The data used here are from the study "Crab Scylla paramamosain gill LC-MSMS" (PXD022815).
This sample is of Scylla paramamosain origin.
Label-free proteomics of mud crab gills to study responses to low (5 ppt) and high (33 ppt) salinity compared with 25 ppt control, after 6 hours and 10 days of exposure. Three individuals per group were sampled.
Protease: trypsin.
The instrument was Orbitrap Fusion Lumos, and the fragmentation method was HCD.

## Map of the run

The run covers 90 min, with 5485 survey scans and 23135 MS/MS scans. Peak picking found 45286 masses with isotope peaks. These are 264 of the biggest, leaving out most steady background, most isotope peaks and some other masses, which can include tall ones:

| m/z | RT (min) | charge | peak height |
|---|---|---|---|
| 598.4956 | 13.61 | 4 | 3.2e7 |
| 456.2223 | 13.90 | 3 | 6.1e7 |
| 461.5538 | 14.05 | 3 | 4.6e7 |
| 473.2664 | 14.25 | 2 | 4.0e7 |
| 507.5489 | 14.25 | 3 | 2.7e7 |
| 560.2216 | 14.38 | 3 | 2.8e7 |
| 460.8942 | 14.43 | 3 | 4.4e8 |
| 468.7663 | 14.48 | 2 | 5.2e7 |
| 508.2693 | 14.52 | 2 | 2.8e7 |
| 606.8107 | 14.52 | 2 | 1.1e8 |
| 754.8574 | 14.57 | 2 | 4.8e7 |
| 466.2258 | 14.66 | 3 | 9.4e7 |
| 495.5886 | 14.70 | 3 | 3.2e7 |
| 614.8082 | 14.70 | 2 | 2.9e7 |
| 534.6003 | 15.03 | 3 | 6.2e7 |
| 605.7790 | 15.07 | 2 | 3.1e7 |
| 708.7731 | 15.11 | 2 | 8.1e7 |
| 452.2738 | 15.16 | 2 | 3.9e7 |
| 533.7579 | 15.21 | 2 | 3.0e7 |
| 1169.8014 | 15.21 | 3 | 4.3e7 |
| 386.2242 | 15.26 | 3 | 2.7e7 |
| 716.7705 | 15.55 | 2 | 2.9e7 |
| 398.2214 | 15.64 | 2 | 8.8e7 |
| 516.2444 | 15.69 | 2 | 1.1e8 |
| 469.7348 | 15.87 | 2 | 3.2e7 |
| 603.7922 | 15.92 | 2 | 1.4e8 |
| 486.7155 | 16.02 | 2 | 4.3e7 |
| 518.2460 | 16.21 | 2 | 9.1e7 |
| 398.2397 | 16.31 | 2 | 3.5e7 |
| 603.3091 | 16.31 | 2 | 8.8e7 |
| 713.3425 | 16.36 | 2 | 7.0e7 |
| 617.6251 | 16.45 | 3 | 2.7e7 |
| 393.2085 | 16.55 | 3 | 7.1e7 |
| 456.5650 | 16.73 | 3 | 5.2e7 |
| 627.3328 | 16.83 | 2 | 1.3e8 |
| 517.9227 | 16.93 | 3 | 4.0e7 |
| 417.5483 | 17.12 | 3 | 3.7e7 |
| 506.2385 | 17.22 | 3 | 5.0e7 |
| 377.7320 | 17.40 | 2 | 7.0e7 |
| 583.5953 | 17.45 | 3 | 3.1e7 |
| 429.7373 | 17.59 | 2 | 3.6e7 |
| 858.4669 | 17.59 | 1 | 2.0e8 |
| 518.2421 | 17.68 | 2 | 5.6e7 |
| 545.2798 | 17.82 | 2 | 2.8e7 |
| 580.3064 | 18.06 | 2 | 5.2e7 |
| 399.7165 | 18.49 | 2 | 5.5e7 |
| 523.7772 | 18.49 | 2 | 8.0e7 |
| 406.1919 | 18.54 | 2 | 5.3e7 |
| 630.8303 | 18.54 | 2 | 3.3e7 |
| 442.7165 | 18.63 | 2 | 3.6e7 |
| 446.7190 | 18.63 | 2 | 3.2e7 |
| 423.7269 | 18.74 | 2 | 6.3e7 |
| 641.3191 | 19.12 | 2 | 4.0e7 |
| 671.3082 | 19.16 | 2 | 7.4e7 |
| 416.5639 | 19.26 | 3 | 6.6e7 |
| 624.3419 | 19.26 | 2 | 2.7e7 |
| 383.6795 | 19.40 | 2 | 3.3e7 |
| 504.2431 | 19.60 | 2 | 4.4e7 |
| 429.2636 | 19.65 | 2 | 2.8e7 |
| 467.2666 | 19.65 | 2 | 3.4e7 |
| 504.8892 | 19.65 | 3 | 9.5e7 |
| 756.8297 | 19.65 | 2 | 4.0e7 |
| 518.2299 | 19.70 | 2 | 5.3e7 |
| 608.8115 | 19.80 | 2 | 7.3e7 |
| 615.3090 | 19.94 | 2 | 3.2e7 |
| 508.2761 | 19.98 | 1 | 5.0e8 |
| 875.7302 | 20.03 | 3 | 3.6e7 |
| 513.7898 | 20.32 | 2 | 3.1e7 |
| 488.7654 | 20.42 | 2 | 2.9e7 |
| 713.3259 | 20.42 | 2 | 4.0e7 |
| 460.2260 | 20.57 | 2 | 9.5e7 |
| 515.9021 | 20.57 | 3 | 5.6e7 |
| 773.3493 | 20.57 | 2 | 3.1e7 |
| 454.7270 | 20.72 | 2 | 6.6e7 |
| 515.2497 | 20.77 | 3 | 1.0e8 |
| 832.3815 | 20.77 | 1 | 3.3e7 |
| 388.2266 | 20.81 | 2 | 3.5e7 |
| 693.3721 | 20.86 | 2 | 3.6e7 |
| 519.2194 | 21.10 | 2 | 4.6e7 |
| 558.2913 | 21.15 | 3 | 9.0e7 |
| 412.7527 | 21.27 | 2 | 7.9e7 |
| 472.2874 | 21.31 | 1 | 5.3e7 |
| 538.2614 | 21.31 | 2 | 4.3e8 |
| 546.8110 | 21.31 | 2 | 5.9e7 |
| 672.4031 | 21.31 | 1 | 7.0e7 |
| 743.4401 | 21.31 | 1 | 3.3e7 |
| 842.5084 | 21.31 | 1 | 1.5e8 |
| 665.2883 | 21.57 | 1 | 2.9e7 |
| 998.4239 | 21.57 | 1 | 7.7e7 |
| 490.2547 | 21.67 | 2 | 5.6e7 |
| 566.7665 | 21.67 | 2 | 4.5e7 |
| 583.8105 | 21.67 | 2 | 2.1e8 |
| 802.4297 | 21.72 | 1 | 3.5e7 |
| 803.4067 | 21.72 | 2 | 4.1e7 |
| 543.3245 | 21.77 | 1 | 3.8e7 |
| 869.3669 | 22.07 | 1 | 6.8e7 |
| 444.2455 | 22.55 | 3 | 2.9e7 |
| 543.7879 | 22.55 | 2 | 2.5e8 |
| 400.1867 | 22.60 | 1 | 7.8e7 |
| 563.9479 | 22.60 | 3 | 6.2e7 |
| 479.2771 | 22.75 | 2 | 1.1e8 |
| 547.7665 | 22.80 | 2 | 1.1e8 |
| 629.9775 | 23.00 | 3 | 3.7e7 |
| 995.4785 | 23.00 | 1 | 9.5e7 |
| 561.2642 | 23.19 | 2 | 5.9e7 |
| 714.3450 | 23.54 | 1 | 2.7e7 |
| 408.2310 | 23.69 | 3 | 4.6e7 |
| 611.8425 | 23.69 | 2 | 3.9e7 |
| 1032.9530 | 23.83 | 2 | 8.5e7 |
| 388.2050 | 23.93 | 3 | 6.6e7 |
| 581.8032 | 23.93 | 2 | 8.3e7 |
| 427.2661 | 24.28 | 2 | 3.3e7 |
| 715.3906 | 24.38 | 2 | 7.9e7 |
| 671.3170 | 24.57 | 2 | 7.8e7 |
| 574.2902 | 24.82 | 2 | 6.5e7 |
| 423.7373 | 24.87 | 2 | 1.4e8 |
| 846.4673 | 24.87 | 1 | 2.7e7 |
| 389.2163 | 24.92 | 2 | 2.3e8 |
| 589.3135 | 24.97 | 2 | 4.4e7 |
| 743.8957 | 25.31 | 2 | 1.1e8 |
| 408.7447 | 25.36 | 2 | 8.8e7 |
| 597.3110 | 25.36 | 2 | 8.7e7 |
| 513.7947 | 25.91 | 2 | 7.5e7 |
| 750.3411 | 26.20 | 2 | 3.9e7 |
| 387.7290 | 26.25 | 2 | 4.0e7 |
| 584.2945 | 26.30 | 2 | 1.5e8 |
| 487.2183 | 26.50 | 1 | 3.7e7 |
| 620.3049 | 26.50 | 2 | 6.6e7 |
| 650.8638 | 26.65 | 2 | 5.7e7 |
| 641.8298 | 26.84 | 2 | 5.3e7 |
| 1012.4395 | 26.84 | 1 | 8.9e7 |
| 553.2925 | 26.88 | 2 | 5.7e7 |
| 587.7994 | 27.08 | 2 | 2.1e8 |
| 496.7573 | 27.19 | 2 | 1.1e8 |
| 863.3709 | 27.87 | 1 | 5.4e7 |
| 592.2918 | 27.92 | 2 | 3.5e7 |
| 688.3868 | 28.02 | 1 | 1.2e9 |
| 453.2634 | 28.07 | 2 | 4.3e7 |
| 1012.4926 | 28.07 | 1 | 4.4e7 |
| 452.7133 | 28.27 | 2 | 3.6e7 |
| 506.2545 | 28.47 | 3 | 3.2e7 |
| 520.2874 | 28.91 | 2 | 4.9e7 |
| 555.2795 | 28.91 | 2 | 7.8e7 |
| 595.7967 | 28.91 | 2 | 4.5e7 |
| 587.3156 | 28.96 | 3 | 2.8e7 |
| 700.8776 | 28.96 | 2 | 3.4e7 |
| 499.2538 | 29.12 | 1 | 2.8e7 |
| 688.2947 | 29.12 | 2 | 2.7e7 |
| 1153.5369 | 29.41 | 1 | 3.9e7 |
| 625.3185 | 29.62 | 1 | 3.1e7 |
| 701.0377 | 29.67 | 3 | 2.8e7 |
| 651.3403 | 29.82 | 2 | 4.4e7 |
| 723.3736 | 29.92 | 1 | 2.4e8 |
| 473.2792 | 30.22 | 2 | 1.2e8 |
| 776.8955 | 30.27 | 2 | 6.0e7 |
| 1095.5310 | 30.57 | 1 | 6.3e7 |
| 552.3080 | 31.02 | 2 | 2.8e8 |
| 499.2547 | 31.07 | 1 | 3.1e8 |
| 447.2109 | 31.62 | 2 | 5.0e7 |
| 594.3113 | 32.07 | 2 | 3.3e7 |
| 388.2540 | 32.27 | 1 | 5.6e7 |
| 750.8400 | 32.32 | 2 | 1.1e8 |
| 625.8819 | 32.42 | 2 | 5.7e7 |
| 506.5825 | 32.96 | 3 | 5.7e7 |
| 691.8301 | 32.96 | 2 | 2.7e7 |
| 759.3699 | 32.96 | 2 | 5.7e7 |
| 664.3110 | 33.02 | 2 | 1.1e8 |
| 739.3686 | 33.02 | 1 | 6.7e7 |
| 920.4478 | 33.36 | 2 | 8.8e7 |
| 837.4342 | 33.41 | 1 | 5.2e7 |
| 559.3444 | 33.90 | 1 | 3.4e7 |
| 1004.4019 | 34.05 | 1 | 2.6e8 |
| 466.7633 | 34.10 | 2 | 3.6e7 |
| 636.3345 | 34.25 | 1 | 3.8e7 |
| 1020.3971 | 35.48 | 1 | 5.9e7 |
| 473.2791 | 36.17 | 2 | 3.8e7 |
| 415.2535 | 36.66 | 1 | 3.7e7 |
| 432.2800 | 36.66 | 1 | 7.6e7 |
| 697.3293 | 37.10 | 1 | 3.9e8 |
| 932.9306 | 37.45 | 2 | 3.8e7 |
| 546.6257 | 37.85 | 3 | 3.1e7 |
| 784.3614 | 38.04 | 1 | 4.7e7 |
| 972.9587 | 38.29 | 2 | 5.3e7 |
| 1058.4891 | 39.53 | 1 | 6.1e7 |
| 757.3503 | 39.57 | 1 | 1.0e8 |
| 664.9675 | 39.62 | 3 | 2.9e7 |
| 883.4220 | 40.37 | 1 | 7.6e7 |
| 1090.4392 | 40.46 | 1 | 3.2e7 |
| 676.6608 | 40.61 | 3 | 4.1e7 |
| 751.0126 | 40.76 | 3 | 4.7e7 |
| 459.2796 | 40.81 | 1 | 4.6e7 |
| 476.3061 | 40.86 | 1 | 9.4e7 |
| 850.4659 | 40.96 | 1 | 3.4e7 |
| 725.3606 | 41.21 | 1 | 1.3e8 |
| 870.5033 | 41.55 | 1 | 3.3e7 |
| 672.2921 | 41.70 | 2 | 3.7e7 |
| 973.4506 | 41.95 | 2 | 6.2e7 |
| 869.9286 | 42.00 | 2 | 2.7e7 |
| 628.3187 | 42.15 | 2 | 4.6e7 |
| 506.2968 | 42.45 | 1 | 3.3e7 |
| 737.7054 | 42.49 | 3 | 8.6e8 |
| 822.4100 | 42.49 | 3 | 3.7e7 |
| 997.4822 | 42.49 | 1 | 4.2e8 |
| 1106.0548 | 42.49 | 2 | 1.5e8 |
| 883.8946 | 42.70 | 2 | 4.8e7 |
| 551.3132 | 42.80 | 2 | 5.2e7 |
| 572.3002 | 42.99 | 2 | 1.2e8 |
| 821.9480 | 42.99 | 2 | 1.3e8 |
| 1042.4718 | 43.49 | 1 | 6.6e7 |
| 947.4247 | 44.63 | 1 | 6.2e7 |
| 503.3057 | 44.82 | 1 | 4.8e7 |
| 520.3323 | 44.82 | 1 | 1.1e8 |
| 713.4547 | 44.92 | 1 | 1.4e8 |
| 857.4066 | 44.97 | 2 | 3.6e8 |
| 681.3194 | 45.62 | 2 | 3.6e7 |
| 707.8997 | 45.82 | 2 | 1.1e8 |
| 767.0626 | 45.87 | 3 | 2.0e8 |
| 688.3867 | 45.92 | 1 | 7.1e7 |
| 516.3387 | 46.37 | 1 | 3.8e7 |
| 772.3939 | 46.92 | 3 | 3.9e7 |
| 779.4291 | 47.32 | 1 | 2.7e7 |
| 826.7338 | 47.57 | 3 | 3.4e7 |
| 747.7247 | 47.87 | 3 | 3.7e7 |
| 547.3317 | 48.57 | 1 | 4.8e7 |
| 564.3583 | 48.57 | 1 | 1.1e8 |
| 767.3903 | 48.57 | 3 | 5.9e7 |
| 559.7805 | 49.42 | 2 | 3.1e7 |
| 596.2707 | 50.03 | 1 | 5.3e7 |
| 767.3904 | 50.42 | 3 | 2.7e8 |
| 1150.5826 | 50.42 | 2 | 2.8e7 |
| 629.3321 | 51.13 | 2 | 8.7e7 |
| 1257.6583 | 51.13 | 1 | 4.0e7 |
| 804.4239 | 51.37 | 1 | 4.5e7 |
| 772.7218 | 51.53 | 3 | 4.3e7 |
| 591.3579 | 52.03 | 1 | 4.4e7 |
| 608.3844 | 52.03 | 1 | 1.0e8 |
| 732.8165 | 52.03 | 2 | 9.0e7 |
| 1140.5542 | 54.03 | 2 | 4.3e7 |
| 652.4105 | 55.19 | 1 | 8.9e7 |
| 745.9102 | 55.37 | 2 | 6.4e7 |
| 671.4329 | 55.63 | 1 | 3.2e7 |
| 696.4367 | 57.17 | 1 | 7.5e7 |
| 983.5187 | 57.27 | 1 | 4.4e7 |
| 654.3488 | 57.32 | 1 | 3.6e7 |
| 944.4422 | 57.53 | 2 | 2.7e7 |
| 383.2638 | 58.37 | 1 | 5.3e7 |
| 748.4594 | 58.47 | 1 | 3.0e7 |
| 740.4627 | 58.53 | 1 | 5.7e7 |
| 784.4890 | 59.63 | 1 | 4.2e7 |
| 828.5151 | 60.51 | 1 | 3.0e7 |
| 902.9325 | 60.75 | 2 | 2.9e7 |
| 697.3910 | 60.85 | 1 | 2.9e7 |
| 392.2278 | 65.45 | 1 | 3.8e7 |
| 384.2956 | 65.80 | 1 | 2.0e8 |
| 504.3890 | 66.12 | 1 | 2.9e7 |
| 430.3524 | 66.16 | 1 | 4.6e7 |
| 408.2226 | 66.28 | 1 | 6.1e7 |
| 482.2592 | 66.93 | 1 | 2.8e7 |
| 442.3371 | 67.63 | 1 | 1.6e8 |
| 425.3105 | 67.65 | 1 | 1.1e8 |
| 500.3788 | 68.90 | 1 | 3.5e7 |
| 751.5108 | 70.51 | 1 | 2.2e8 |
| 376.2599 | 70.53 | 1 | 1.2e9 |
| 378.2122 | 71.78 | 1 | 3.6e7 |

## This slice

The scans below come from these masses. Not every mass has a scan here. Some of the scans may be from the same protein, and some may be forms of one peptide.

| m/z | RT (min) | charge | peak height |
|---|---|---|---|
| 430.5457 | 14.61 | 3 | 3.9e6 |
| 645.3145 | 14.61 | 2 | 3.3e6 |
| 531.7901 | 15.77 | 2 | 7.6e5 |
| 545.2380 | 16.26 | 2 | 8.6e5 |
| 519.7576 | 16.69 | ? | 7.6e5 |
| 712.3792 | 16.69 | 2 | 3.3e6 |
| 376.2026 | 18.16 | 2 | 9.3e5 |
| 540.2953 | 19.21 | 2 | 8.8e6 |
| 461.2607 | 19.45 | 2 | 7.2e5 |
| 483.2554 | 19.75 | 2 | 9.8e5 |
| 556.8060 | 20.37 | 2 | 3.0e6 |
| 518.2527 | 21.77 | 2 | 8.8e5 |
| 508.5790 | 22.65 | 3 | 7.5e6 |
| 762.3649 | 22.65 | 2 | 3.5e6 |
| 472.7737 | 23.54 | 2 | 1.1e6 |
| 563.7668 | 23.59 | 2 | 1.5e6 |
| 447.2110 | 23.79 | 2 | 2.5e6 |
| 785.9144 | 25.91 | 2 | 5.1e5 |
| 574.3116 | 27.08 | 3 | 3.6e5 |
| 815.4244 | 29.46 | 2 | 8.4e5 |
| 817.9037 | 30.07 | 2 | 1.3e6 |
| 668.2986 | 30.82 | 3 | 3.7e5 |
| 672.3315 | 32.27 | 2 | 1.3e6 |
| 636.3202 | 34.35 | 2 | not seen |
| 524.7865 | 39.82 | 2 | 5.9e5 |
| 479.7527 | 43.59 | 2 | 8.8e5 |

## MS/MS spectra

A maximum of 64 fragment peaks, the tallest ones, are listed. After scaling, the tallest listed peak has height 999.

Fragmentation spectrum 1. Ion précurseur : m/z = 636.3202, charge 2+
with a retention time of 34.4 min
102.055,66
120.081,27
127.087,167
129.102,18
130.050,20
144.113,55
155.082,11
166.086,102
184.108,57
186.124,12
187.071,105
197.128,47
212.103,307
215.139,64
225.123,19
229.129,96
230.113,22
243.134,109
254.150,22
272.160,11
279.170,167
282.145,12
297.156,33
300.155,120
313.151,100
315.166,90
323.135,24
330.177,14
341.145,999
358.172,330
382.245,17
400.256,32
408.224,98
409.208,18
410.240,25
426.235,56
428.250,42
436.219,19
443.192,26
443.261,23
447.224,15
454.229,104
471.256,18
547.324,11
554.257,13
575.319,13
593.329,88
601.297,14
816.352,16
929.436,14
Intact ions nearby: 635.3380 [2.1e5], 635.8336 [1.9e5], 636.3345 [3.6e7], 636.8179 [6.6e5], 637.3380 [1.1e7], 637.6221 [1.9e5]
Fragment assignments:
mz,ion
554.257,y4+
816.352,y6+
929.436,y7+
215.139,b2+
197.128,b2-H2O+
102.055,immonium E
120.081,immonium F
Proposed sequence: ITQLFDEYSR (probable)
Source protein: 60S acidic ribosomal protein P0 (O3P69_020150, A0AAW0TK62)

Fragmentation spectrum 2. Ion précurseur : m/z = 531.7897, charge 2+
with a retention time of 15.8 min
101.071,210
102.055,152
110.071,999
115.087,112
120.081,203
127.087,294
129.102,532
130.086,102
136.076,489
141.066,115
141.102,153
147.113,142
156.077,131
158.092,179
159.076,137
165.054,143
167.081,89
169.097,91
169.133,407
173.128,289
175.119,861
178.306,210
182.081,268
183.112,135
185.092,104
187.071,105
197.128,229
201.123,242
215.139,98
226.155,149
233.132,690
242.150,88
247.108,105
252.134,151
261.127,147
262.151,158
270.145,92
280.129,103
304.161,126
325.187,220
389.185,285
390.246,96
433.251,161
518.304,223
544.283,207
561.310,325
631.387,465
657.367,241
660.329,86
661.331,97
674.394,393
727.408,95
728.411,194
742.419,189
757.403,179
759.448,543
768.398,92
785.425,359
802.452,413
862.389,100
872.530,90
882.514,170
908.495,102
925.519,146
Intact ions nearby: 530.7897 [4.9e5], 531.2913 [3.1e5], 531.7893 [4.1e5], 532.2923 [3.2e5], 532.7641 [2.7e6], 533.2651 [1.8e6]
Fragment assignments:
mz,ion
175.119,y1+
433.251,y3+
561.310,y4+
674.394,y5+
802.452,y6+
261.127,b2+
389.185,b3+
158.092,y1-NH3+
544.283,y4-NH3+
657.367,y5-NH3+
785.425,y6-NH3+
197.128,b2-CH4SO+
325.187,b3-CH4SO+
233.132,a2+
101.071,immonium Q
Proposed sequence: M(+15.99)LQIQSK(+43.01)R (probable)
Source protein: Transcriptional activator protein Pur-beta (O3P69_001108, A0AAW0UQN8)

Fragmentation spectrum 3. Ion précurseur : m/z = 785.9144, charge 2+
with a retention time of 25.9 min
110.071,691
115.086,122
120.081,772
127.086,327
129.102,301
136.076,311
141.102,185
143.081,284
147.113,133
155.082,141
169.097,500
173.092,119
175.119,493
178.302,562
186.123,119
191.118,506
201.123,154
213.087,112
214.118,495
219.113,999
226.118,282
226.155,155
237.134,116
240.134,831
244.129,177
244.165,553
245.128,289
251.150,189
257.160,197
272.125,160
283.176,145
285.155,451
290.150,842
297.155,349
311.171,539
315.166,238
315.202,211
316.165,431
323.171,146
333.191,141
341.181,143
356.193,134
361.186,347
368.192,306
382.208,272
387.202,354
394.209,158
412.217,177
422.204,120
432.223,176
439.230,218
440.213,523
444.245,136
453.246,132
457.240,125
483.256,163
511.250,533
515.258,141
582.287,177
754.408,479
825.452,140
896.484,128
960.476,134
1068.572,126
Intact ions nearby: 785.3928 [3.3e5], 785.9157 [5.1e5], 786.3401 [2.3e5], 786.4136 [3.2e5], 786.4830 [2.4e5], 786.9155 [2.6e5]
Fragment assignments:
mz,ion
147.113,y1+
244.165,y2+
315.202,y3+
444.245,y4+
754.408,y8+
825.452,y9+
896.484,y10+
1068.572,y12+
219.113,b2+
290.150,b3+
361.186,b4+
432.223,b5+
129.102,y1-H2O+
226.155,y2-H2O+
191.118,a2+
333.191,a4+
214.118,internal AAA
226.118,internal AAT-H2O
240.134,internal AAP
244.129,internal AAT
272.125,internal AAE
285.155,internal AAAA
311.171,internal AAAP
315.166,internal AAAT
440.213,internal PAAAE
511.250,internal PAAAEA
120.081,immonium F
Proposed sequence: FAAAAATAAAPAAAEAPK (secure)
Source protein: 60S acidic ribosomal protein P0 (O3P69_020150, A0AAW0TK62)

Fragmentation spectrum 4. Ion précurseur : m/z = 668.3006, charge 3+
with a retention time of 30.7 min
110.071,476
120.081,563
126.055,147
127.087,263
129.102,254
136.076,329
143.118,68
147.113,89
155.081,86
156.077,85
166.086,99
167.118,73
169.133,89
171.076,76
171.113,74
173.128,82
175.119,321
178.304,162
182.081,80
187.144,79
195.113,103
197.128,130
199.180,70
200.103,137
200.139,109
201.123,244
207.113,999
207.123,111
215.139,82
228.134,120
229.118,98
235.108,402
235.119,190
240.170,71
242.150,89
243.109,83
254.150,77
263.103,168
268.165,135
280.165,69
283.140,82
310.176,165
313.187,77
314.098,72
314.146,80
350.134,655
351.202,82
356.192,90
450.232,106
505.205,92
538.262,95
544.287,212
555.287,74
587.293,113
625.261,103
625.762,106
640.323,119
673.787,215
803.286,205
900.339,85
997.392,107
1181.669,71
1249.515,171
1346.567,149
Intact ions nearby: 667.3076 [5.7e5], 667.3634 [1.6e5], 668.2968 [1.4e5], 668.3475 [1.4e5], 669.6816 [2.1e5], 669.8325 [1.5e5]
Fragment assignments:
mz,ion
147.113,y1+
310.176,y2+
544.287,y4+
1249.515,y10+
625.261,y10++
1346.567,y11+
673.787,y11++
235.108,b2+
350.134,b3+
129.102,y1-H2O+
207.113,a2+
167.118,internal PP-CO
195.113,internal PP
201.123,internal DI-CO
207.123,internal PH-CO
229.118,internal DI
235.119,internal PH
263.103,internal FD
110.071,immonium H
120.081,immonium F
136.076,immonium Y
625.762,y10++ 13C
Proposed sequence: SFDIPPPPM(+31.99)DESNPHYK (outside chance)
Source protein: Phosphoglycerate mutase (O3P69_017993, A0AAW0TIS7), if the peptide is right

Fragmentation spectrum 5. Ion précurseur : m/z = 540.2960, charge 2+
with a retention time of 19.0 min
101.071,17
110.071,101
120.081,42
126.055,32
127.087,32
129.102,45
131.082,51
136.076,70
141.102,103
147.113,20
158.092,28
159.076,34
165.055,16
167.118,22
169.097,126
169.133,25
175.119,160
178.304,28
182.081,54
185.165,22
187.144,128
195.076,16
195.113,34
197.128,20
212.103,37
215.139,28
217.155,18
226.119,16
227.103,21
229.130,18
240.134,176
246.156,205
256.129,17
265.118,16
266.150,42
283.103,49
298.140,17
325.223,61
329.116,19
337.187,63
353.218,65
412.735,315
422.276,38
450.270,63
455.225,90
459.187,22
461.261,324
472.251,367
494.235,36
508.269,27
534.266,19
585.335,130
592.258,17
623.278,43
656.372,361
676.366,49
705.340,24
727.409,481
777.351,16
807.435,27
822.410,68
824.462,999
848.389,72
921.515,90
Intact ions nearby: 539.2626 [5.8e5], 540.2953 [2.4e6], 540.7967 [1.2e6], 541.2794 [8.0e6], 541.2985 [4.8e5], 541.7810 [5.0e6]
Fragment assignments:
mz,ion
175.119,y1+
246.156,y2+
472.251,y4+
585.335,y5+
656.372,y6+
727.409,y7+
824.462,y8+
412.735,y8++
921.515,y9+
461.261,y9++
159.076,b2+
256.129,b3+
158.092,y1-NH3+
229.130,y2-NH3+
455.225,y4-NH3+
807.435,y8-NH3+
131.082,a2+
141.102,internal AP-CO
167.118,internal PP-CO
169.097,internal AP
195.113,internal PP
227.103,internal PE
240.134,internal PAA
266.150,internal APP
298.140,internal PEA
337.187,internal APPA
353.218,internal PAAL
450.270,internal PPAAL
Proposed sequence: SAPPAALPEAR (secure)
Source protein: C-type lectin domain-containing protein (O3P69_020088, A0AAW0TJV0)

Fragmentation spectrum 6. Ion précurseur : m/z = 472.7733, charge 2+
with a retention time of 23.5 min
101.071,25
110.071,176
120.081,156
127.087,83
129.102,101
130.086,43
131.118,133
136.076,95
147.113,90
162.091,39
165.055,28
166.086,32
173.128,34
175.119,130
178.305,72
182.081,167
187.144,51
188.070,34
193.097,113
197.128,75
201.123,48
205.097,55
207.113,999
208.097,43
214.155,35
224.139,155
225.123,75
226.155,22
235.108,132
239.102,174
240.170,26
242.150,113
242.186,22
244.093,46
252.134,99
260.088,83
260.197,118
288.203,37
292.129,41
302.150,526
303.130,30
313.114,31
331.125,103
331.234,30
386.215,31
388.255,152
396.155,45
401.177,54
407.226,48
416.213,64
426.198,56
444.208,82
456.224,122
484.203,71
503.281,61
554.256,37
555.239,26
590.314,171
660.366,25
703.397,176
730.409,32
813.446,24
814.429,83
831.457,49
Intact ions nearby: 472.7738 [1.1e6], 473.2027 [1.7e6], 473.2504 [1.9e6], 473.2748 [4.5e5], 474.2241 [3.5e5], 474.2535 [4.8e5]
Fragment assignments:
mz,ion
147.113,y1+
260.197,y2+
331.234,y3+
388.255,y4+
503.281,y5+
590.314,y6+
703.397,y7+
831.457,y8+
242.150,b2+
129.102,y1-H2O+
130.086,y1-NH3+
242.186,y2-H2O+
813.446,y8-H2O+
814.429,y8-NH3+
407.226,y8-H2O++
224.139,b2-H2O+
225.123,b2-NH3+
214.155,a2+
244.093,internal DGA
260.088,internal SDG
331.125,internal SDGA
444.208,internal QLSD
101.071,immonium Q
Proposed sequence: IQLSDGALK (secure)
Source protein: Ubiquitin carboxyl-terminal hydrolase (O3P69_005397, A0AAW0U8B2)

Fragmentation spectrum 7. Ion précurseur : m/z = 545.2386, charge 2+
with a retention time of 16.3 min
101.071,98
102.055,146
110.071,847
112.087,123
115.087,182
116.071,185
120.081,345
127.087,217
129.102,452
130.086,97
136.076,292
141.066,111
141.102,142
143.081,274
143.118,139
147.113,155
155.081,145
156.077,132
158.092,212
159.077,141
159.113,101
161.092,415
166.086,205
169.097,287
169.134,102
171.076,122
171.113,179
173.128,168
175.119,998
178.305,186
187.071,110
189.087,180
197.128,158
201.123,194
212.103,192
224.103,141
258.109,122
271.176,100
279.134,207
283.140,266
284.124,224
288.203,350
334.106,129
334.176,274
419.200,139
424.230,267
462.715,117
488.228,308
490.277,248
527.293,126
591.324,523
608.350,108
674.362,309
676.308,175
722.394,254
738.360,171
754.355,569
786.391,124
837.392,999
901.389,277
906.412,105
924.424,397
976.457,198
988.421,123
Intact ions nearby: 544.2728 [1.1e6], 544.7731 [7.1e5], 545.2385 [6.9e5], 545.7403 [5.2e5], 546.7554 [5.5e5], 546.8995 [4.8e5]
Fragment assignments:
mz,ion
166.086,y1+
334.176,y3+
490.277,y4+
591.324,y5+
754.355,y6+
901.389,y7+
988.421,y8+
189.087,b2+
837.392,y7-CH4SO+
924.424,y8-CH4SO+
171.076,b2-H2O+
161.092,a2+
112.087,immonium R-NH3
120.081,immonium F
Proposed sequence: TSM(+15.99)M(+31.99)TRPAF (probable)
Source protein: Fibrinogen C-terminal domain-containing protein (O3P69_015598, A0AAW0SB94)

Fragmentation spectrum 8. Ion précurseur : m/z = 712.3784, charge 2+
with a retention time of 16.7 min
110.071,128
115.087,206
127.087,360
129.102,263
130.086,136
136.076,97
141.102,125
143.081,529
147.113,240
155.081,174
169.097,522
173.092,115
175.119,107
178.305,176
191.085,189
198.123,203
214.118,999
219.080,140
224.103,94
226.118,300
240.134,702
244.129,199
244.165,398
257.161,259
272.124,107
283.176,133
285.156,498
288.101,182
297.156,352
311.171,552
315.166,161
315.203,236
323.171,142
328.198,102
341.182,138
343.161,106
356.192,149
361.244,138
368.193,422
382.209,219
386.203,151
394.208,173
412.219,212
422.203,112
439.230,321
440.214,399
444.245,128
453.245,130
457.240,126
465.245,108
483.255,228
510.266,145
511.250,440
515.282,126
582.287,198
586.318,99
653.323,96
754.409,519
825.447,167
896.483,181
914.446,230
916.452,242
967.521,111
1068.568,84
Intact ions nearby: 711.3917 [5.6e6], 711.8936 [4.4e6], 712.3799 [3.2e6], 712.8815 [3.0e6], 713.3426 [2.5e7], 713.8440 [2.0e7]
Compared with scan 3, this peptide measures about 147.07 Da lighter. Shared peaks include that scan's y1+, y2+, y3+, y4+, y8+, y9+, y10+ and y12+. Moved by the same mass: that scan's b3+ to 143.081 (b2+ here), b4+ to 214.118 (b3+ here), b5+ to 285.156 (b4+ here).
Fragment assignments:
mz,ion
147.113,y1+
244.165,y2+
315.203,y3+
444.245,y4+
515.282,y5+
586.318,y6+
754.409,y8+
825.447,y9+
896.483,y10+
967.521,y11+
1068.568,y12+
143.081,b2+
214.118,b3+
285.156,b4+
356.192,b5+
457.240,b6+
129.102,y1-H2O+
130.086,y1-NH3+
439.230,b6-H2O+
510.266,b7-H2O+
115.087,a2+
257.161,a4+
328.198,a5+
226.118,internal AAT-H2O
240.134,internal AAP
244.129,internal AAT
272.124,internal AAE
311.171,internal AAAP
315.166,internal AAAT
343.161,internal AAAE
440.214,internal PAAAE
511.250,internal PAAAEA
Proposed sequence: AAAAATAAAPAAAEAPK (secure)
Source protein: 60S acidic ribosomal protein P0 (O3P69_020150, A0AAW0TK62)

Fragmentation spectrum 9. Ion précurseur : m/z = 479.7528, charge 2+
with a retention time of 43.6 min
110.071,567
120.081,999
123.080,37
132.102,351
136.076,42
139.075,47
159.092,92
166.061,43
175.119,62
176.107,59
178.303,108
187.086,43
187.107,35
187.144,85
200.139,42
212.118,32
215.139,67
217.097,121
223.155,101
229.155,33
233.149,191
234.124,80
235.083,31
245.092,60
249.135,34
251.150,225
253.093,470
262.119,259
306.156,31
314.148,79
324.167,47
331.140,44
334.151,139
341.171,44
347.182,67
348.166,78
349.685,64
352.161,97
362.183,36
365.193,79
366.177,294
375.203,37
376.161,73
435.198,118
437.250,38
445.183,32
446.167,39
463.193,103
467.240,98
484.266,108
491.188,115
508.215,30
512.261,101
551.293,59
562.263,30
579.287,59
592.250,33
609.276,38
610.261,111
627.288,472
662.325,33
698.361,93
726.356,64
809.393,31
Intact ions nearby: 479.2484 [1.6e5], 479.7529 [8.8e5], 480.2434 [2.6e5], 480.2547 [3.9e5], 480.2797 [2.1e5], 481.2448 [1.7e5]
Fragment assignments:
mz,ion
132.102,y1+
233.149,y2+
262.119,b2+
375.203,b3+
512.261,b4+
627.288,b5+
314.148,b5++
726.356,b6+
215.139,y2-H2O+
245.092,b2-NH3+
609.276,b5-H2O+
610.261,b5-NH3+
809.393,b7-H2O+
234.124,a2+
484.266,a4+
698.361,a6+
223.155,internal LH-CO
251.150,internal LH
253.093,internal HD
352.161,internal HDV
365.193,internal NLH
366.177,internal LHD
110.071,immonium H
120.081,immonium F
Proposed sequence: FNLHDVTL (secure)
Source protein: Tr-type G domain-containing protein (O3P69_015347, A0AAW0T569)

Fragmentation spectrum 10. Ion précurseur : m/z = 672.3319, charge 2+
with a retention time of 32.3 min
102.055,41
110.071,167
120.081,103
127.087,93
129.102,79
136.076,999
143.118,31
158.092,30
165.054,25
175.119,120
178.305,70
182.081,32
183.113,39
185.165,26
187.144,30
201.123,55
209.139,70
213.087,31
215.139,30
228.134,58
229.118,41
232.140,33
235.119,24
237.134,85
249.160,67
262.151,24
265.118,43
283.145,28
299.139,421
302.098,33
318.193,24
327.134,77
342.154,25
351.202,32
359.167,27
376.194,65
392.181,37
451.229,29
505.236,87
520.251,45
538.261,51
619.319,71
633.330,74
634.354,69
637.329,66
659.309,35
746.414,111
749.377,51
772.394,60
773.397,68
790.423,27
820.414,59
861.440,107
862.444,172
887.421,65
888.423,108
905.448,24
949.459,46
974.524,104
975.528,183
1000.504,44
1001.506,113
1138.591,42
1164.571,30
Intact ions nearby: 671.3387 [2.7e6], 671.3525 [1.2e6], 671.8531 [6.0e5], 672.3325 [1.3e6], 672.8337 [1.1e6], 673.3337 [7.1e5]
Fragment assignments: -
Proposed sequence: unassigned

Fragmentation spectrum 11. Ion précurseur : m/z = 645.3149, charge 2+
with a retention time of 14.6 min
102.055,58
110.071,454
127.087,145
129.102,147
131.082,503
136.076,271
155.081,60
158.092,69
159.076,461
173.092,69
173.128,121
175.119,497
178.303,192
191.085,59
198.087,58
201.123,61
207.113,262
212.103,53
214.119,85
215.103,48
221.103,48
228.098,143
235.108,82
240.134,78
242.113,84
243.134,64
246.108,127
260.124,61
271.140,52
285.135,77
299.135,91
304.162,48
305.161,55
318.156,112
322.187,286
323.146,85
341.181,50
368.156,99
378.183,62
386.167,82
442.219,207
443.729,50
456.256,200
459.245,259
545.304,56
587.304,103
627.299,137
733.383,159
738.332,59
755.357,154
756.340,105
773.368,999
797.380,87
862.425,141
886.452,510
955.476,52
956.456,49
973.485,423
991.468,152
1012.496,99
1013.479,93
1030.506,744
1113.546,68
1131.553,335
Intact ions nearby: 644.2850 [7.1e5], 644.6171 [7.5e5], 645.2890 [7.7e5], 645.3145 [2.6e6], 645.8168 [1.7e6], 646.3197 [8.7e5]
Fragment assignments:
mz,ion
175.119,y1+
322.187,y2+
459.245,y3+
587.304,y4+
773.368,y6+
886.452,y7+
443.729,y7++
973.485,y8+
1030.506,y9+
1131.553,y10+
159.076,b2+
260.124,b3+
158.092,y1-NH3+
305.161,y2-NH3+
442.219,y3-NH3+
627.299,y5-NH3+
755.357,y6-H2O+
756.340,y6-NH3+
378.183,y6-H2O++
955.476,y8-H2O+
956.456,y8-NH3+
1012.496,y9-H2O+
1013.479,y9-NH3+
1113.546,y10-H2O+
242.113,b3-H2O+
299.135,b4-H2O+
386.167,b5-H2O+
131.082,a2+
155.081,internal AT-H2O
173.092,internal AT
173.128,internal SL-CO
201.123,internal SL
228.098,internal TGS-H2O
243.134,internal LE
246.108,internal TGS
285.135,internal HF
323.146,internal GQH
102.055,immonium E
110.071,immonium H
Proposed sequence: SATGSLEGQHFR (secure)
Source protein: Cathepsin L (O3P69_002288, A0AAW0V7J4)

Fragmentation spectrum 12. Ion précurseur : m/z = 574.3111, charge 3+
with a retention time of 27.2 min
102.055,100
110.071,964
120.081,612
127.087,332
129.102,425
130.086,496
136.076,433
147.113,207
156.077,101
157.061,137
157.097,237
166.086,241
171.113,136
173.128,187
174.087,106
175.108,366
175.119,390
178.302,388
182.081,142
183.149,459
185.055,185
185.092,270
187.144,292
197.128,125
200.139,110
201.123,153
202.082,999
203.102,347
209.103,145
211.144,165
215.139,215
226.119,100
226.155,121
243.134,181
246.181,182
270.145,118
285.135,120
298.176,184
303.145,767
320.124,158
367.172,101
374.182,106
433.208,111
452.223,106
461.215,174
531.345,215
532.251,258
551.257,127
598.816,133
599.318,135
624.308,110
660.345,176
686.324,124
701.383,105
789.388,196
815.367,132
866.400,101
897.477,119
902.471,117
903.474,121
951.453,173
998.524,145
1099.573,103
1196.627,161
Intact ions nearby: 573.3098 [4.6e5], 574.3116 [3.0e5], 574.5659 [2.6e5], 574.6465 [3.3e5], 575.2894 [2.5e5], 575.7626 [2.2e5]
Fragment assignments:
mz,ion
147.113,y1+
246.181,y2+
897.477,y9+
998.524,y10+
1099.573,y11+
1196.627,y12+
598.816,y12++
202.082,b2+
129.102,y1-H2O+
130.086,y1-NH3+
185.055,b2-NH3+
174.087,a2+
551.257,internal PTTGGH
102.055,immonium E
110.071,immonium H
599.318,y12++ 13C
Proposed sequence: SNIPLPTTGGHVTAEVK (probable)
Source protein: Filamin-A (O3P69_013002, A0AAW0TTV3)

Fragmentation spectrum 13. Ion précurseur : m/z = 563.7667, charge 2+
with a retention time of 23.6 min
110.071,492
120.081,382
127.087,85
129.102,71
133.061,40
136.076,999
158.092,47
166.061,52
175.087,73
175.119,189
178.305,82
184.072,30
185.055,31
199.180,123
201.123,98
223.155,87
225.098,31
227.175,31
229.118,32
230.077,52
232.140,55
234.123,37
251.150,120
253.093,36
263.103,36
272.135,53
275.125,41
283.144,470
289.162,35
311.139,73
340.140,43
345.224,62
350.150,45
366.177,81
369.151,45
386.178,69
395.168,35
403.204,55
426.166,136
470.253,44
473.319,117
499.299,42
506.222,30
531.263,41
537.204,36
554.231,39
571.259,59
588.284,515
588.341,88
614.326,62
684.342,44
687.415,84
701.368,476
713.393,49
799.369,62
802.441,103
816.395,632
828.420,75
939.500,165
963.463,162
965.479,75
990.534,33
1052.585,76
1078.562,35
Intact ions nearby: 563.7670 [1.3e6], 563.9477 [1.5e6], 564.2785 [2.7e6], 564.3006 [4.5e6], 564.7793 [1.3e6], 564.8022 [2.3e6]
Fragment assignments:
mz,ion
175.119,y1+
289.162,y2+
403.204,y3+
531.263,y4+
588.284,y5+
701.368,y6+
816.395,y7+
963.463,y8+
311.139,b2+
426.166,b3+
158.092,y1-NH3+
272.135,y2-NH3+
386.178,y3-NH3+
571.259,y5-NH3+
684.342,y6-NH3+
799.369,y7-NH3+
283.144,a2+
201.123,internal DI-CO
229.118,internal DI
263.103,internal FD
120.081,immonium F
136.076,immonium Y
Proposed sequence: YFDIGQNNR (secure)
Source protein: Transcriptional activator protein Pur-beta (O3P69_001108, A0AAW0UQN8)

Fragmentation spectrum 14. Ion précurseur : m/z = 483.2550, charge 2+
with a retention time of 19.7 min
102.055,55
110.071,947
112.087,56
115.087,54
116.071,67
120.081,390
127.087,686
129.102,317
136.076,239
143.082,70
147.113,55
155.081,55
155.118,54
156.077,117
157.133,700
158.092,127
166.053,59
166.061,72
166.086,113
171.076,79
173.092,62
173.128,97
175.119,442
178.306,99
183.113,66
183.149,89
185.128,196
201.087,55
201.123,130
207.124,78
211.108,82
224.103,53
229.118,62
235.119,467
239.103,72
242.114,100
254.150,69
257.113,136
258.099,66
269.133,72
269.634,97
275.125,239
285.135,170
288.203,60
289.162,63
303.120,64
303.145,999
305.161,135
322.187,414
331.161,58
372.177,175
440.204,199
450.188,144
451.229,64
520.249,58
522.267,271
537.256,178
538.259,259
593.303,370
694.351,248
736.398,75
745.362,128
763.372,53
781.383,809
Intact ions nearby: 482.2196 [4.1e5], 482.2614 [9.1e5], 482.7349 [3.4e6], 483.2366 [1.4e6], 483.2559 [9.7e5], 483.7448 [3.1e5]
Fragment assignments:
mz,ion
175.119,y1+
322.187,y2+
451.229,y3+
522.267,y4+
593.303,y5+
694.351,y6+
781.383,y7+
185.128,b2+
158.092,y1-NH3+
305.161,y2-NH3+
763.372,y7-H2O+
254.150,b3-H2O+
157.133,a2+
331.161,internal STAA
102.055,immonium E
112.087,immonium R-NH3
120.081,immonium F
Proposed sequence: ALSTAAEFR (secure)
Source protein: Transcriptional activator protein Pur-beta (O3P69_001108, A0AAW0UQN8)

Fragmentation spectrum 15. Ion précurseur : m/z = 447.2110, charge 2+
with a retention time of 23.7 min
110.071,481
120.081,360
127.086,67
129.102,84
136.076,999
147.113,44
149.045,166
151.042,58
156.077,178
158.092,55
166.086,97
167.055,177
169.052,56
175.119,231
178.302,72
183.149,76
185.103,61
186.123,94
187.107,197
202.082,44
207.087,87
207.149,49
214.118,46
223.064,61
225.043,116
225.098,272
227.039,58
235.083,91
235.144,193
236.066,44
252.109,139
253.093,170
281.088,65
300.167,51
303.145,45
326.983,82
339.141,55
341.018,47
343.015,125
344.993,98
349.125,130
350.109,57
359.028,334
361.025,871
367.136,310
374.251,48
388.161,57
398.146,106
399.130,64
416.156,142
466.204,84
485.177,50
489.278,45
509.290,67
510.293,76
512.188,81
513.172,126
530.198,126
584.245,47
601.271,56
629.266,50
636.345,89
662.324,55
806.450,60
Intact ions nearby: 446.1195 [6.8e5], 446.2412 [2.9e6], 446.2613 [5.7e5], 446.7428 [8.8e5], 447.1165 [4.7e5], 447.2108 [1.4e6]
Fragment assignments: -
Proposed sequence: no confident match

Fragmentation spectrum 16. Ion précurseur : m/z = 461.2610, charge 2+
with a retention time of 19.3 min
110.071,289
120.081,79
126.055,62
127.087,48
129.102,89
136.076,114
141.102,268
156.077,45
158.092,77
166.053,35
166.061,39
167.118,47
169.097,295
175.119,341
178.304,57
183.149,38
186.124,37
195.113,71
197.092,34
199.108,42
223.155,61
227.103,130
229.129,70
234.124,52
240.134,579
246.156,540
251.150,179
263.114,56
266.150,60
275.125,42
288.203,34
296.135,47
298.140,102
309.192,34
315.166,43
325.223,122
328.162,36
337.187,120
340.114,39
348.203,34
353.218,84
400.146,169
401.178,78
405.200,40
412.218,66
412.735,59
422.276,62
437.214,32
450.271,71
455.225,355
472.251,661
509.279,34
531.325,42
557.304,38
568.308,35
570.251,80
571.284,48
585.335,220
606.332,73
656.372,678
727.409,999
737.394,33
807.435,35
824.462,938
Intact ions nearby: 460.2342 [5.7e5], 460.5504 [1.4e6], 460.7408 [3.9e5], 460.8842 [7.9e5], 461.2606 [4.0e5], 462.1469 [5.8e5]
Compared with scan 5, this peptide measures about 158.07 Da lighter. The peaks in common include that scan's y1+, y2+, y4+, y5+, y6+, y7+, y8+ and y8++.
Fragment assignments:
mz,ion
175.119,y1+
246.156,y2+
472.251,y4+
585.335,y5+
656.372,y6+
727.409,y7+
824.462,y8+
412.735,y8++
195.113,b2+
266.150,b3+
337.187,b4+
450.271,b5+
158.092,y1-NH3+
229.129,y2-NH3+
455.225,y4-NH3+
568.308,y5-NH3+
807.435,y8-NH3+
167.118,a2+
309.192,a4+
422.276,a5+
141.102,internal PA-CO
169.097,internal PA
199.108,internal PE-CO
227.103,internal PE
240.134,internal PAA
298.140,internal PEA
353.218,internal PAAL
Proposed sequence: PPAALPEAR (secure)
Source protein: C-type lectin domain-containing protein (O3P69_020088, A0AAW0TJV0)

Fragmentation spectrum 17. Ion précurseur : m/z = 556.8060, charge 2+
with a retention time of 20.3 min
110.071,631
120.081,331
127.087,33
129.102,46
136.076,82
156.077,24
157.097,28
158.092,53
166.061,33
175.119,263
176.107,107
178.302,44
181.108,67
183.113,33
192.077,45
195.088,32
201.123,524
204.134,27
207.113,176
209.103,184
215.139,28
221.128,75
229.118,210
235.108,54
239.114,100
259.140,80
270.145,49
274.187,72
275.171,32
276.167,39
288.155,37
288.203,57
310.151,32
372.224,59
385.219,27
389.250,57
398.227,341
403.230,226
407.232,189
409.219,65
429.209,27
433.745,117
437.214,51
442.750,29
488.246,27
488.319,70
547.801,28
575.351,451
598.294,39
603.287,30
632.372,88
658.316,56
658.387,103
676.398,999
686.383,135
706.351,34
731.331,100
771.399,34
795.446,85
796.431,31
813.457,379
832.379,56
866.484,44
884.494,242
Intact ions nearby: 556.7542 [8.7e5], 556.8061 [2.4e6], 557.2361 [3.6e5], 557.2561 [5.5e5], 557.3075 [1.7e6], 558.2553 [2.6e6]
Fragment assignments:
mz,ion
175.119,y1+
276.167,y2+
389.250,y3+
488.319,y4+
575.351,y5+
676.398,y6+
813.457,y7+
407.232,y7++
884.494,y8+
442.750,y8++
229.118,b2+
437.214,b4+
158.092,y1-NH3+
259.140,y2-NH3+
372.224,y3-NH3+
658.387,y6-H2O+
795.446,y7-H2O+
796.431,y7-NH3+
398.227,y7-H2O++
866.484,y8-H2O+
433.745,y8-H2O++
706.351,b7-H2O+
201.123,a2+
409.219,a4+
547.801,precursor-H2O++
181.108,internal AH-CO
209.103,internal AH
215.139,internal LT
239.114,internal HT
270.145,internal TSV-H2O
288.155,internal TSV
310.151,internal AHT
110.071,immonium H
Proposed sequence: DLAHTSVLTR (secure)
Source protein: Phosphoglycerate mutase (O3P69_017993, A0AAW0TIS7)

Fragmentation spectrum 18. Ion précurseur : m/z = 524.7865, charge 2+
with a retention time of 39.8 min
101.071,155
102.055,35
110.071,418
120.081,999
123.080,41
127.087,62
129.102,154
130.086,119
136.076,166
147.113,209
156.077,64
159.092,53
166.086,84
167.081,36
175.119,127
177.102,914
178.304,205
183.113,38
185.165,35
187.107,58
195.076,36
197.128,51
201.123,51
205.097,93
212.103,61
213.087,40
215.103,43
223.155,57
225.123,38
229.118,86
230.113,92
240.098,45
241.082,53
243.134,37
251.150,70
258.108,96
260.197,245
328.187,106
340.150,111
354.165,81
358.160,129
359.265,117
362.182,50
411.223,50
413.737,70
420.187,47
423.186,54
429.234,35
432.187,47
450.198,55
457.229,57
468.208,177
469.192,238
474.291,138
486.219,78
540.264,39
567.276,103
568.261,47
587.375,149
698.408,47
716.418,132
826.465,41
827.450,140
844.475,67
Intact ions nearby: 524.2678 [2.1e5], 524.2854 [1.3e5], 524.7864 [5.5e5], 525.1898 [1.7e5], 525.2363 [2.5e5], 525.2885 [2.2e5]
Fragment assignments:
mz,ion
147.113,y1+
260.197,y2+
359.265,y3+
474.291,y4+
587.375,y5+
716.418,y6+
844.475,y7+
205.097,b2+
129.102,y1-H2O+
130.086,y1-NH3+
698.408,y6-H2O+
826.465,y7-H2O+
827.450,y7-NH3+
413.737,y7-H2O++
177.102,a2+
187.107,internal DV-CO
201.123,internal LD-CO
215.103,internal DV
225.123,internal EL-H2O
229.118,internal LD
230.113,internal QE-CO
240.098,internal QE-H2O
243.134,internal EL
258.108,internal QE
328.187,internal LDV
340.150,internal ELD-H2O
358.160,internal ELD
457.229,internal ELDV
486.219,internal QELD
101.071,immonium Q
102.055,immonium E
120.081,immonium F
Proposed sequence: GFQELDVLK (secure)
Source protein: Glutathione peroxidase (O3P69_016310, A0AAW0TFT8)

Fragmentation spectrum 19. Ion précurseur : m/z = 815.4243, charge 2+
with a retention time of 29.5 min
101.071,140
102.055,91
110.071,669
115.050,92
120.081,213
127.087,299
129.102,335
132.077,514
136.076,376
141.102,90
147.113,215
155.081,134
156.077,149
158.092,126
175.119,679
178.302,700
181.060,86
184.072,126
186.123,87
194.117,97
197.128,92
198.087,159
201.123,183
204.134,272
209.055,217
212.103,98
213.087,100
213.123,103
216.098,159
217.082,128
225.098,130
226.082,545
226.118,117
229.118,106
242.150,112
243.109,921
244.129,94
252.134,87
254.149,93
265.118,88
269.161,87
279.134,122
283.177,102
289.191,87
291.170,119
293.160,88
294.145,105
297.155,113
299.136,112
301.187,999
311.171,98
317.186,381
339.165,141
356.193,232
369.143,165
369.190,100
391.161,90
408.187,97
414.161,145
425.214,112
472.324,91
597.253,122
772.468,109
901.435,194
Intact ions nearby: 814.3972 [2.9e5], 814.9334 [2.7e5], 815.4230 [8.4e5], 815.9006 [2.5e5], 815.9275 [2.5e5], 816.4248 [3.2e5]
Fragment assignments:
mz,ion
147.113,y1+
204.134,y2+
301.187,y3+
243.109,b2+
356.193,b3+
901.435,b9+
129.102,y1-H2O+
186.123,y2-H2O+
283.177,y3-H2O+
225.098,b2-H2O+
226.082,b2-NH3+
339.165,b3-NH3+
425.214,b4-H2O+
226.118,internal SVG-H2O
244.129,internal SVG
101.071,immonium Q
102.055,immonium E
Proposed sequence: NQISVGSQSEVSLPGK (probable)
Source protein: Filamin-A (O3P69_013002, A0AAW0TTV3)

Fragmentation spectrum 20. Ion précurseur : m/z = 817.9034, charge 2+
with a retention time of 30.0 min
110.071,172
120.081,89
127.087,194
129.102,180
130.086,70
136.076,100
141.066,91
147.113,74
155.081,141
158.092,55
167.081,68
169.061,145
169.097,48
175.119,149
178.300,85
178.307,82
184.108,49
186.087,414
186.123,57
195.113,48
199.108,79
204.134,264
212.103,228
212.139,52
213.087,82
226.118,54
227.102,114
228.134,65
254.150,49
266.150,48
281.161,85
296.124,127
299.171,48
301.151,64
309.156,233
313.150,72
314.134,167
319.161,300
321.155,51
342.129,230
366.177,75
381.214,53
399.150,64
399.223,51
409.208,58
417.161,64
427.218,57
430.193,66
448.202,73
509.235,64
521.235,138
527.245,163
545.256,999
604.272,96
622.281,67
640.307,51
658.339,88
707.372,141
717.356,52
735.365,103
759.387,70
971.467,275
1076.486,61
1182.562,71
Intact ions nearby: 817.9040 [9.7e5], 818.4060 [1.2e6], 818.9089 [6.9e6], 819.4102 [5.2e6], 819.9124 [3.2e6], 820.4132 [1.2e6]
Fragment assignments:
mz,ion
147.113,y1+
204.134,y2+
319.161,y3+
448.202,y4+
545.256,y5+
658.339,y6+
759.387,y7+
971.467,y9+
1182.562,y11+
640.307,y12++
186.087,b2+
299.171,b3+
129.102,y1-H2O+
130.086,y1-NH3+
186.123,y2-H2O+
301.151,y3-H2O+
430.193,y4-H2O+
527.245,y5-H2O+
169.061,b2-NH3+
281.161,b3-H2O+
158.092,a2+
127.087,internal GP-CO
155.081,internal GP
184.108,internal PN-CO
195.113,internal PP
199.108,internal PE-CO
212.103,internal PN
213.087,internal PD
227.102,internal PE
228.134,internal NL
296.124,internal PDT-H2O
309.156,internal PPN
314.134,internal PDT
342.129,internal PED
366.177,internal GPPN
399.150,internal PEDG
427.218,internal PDTL
521.235,internal PPNPD
622.281,internal PPNPDT
Proposed sequence: ANLGPPNPDTLPEDGK (secure)
Source protein: Transcriptional activator protein Pur-beta (O3P69_001108, A0AAW0UQN8)

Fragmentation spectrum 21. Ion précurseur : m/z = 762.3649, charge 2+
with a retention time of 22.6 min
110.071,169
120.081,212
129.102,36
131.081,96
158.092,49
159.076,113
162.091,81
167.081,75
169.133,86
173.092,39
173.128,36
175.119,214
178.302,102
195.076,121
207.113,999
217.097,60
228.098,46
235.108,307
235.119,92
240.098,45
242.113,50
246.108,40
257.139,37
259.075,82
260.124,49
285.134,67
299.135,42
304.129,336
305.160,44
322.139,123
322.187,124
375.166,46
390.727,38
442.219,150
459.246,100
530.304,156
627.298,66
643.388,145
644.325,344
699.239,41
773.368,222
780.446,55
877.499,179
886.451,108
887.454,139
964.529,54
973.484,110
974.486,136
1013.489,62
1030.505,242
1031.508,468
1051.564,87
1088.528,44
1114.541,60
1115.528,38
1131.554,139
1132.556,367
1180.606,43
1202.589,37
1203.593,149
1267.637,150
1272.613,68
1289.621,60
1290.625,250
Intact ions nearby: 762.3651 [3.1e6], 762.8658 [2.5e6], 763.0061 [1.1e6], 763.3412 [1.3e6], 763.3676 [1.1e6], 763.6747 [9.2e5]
Against scan 11, the neutral mass is about 234.10 Da heavier. Recurring here: scan 11's y1+, y2+, y3+, y6+, y7+, y8+, y9+ and y10+.
Fragment assignments:
mz,ion
175.119,y1+
322.187,y2+
459.246,y3+
644.325,y5+
773.368,y6+
886.451,y7+
973.484,y8+
1030.505,y9+
1131.554,y10+
1202.589,y11+
1289.621,y12+
235.108,b2+
322.139,b3+
158.092,y1-NH3+
305.160,y2-NH3+
442.219,y3-NH3+
627.298,y5-NH3+
217.097,b2-H2O+
304.129,b3-H2O+
375.166,b4-H2O+
207.113,a2+
131.081,internal SA-CO
159.076,internal SA
173.092,internal AT
228.098,internal TGS-H2O
242.113,internal SAT-H2O
246.108,internal TGS
257.139,internal HF-CO
260.124,internal SAT
285.134,internal HF
110.071,immonium H
120.081,immonium F
Proposed sequence: SFSATGSLEGQHFR (secure)
Source protein: Cathepsin L (O3P69_002288, A0AAW0V7J4)

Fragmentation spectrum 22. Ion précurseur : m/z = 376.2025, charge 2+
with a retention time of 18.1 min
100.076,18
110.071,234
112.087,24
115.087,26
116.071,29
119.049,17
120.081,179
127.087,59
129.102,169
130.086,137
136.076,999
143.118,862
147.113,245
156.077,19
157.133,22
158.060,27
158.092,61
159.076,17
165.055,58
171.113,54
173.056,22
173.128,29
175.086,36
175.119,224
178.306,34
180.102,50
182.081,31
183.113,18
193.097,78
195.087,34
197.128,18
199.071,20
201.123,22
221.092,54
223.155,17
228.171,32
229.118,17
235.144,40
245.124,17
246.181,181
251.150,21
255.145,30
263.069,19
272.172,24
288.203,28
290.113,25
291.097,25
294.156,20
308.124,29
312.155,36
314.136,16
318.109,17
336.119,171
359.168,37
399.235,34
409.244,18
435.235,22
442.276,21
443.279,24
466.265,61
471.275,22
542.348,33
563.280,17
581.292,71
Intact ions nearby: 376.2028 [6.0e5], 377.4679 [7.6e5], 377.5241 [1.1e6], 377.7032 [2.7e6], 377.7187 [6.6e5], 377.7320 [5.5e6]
Fragment assignments:
mz,ion
147.113,y1+
246.181,y2+
409.244,y3+
466.265,y4+
581.292,y5+
171.113,b2+
129.102,y1-H2O+
130.086,y1-NH3+
228.171,y2-H2O+
563.280,y5-H2O+
143.118,a2+
173.056,internal DG
193.097,internal GY-CO
201.123,internal LD-CO
221.092,internal GY
229.118,internal LD
336.119,internal DGY
136.076,immonium Y
Proposed sequence: GLDGYVK (secure)
Source protein: Cathepsin L (O3P69_002288, A0AAW0V7J4)

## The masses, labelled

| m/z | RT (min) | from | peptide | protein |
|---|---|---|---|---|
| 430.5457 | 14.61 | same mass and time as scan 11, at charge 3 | SATGSLEGQHFR | Cathepsin L (A0AAW0V7J4) |
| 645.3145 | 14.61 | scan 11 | SATGSLEGQHFR | Cathepsin L (A0AAW0V7J4) |
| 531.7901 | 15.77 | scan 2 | M(+15.99)LQIQSK(+43.01)R | Transcriptional activator protein Pur-beta (A0AAW0UQN8) |
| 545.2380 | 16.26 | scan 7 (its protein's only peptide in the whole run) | TSM(+15.99)M(+31.99)TRPAF | Fibrinogen C-terminal domain-containing protein (A0AAW0SB94) (rests on one peptide) |
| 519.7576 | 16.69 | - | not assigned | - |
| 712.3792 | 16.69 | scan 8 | AAAAATAAAPAAAEAPK | 60S acidic ribosomal protein P0 (A0AAW0TK62) |
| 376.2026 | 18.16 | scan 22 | GLDGYVK | Cathepsin L (A0AAW0V7J4) |
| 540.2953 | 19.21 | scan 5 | SAPPAALPEAR | C-type lectin domain-containing protein (A0AAW0TJV0) |
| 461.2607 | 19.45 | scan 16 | PPAALPEAR | C-type lectin domain-containing protein (A0AAW0TJV0) |
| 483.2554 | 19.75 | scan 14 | ALSTAAEFR | Transcriptional activator protein Pur-beta (A0AAW0UQN8) |
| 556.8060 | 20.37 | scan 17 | DLAHTSVLTR | Phosphoglycerate mutase (A0AAW0TIS7) |
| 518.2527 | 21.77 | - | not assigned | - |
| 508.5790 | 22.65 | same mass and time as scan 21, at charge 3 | SFSATGSLEGQHFR | Cathepsin L (A0AAW0V7J4) |
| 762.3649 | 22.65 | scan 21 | SFSATGSLEGQHFR | Cathepsin L (A0AAW0V7J4) |
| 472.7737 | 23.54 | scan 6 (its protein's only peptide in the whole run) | IQLSDGALK | Ubiquitin carboxyl-terminal hydrolase (A0AAW0U8B2) (rests on one peptide) |
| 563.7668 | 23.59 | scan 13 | YFDIGQNNR | Transcriptional activator protein Pur-beta (A0AAW0UQN8) |
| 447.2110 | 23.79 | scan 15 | not assigned | - |
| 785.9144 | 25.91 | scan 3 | FAAAAATAAAPAAAEAPK | 60S acidic ribosomal protein P0 (A0AAW0TK62) |
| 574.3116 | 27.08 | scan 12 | SNIPLPTTGGHVTAEVK | Filamin-A (A0AAW0TTV3) |
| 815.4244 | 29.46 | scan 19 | NQISVGSQSEVSLPGK | Filamin-A (A0AAW0TTV3) |
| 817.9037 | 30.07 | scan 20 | ANLGPPNPDTLPEDGK | Transcriptional activator protein Pur-beta (A0AAW0UQN8) |
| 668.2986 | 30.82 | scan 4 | SFDIPPPPM(+31.99)DESNPHYK (only a guess) | Phosphoglycerate mutase (A0AAW0TIS7), if the peptide is right |
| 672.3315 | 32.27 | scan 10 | not assigned | - |
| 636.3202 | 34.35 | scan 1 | ITQLFDEYSR | 60S acidic ribosomal protein P0 (A0AAW0TK62) |
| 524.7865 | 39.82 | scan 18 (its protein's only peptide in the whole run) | GFQELDVLK | Glutathione peroxidase (A0AAW0TFT8) (rests on one peptide) |
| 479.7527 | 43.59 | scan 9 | FNLHDVTL | Tr-type G domain-containing protein (A0AAW0T569) |

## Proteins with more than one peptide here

- Scans 1, 3 and 8: 3 peptides of 60S acidic ribosomal protein P0 (O3P69_020150, A0AAW0TK62). These scans cover residues 17-26 and 275-292 of its 314 residues.
- Scans 2, 13, 14 and 20: 4 peptides of Transcriptional activator protein Pur-beta (O3P69_001108, A0AAW0UQN8). These scans cover residues 54-61, 92-100, 111-126 and 216-224 of its 275 residues.
- Scans 5 and 16: 2 peptides of C-type lectin domain-containing protein (O3P69_020088, A0AAW0TJV0). These scans cover residues 262-272 of its 327 residues.
- Scans 11, 21 and 22: 3 peptides of Cathepsin L (O3P69_002288, A0AAW0V7J4). These scans cover residues 157-170 and 322-328 of its 348 residues.
- Scans 12 and 19: 2 peptides of Filamin-A (O3P69_013002, A0AAW0TTV3). These scans cover residues 403-419 and 576-591 of its 1265 residues.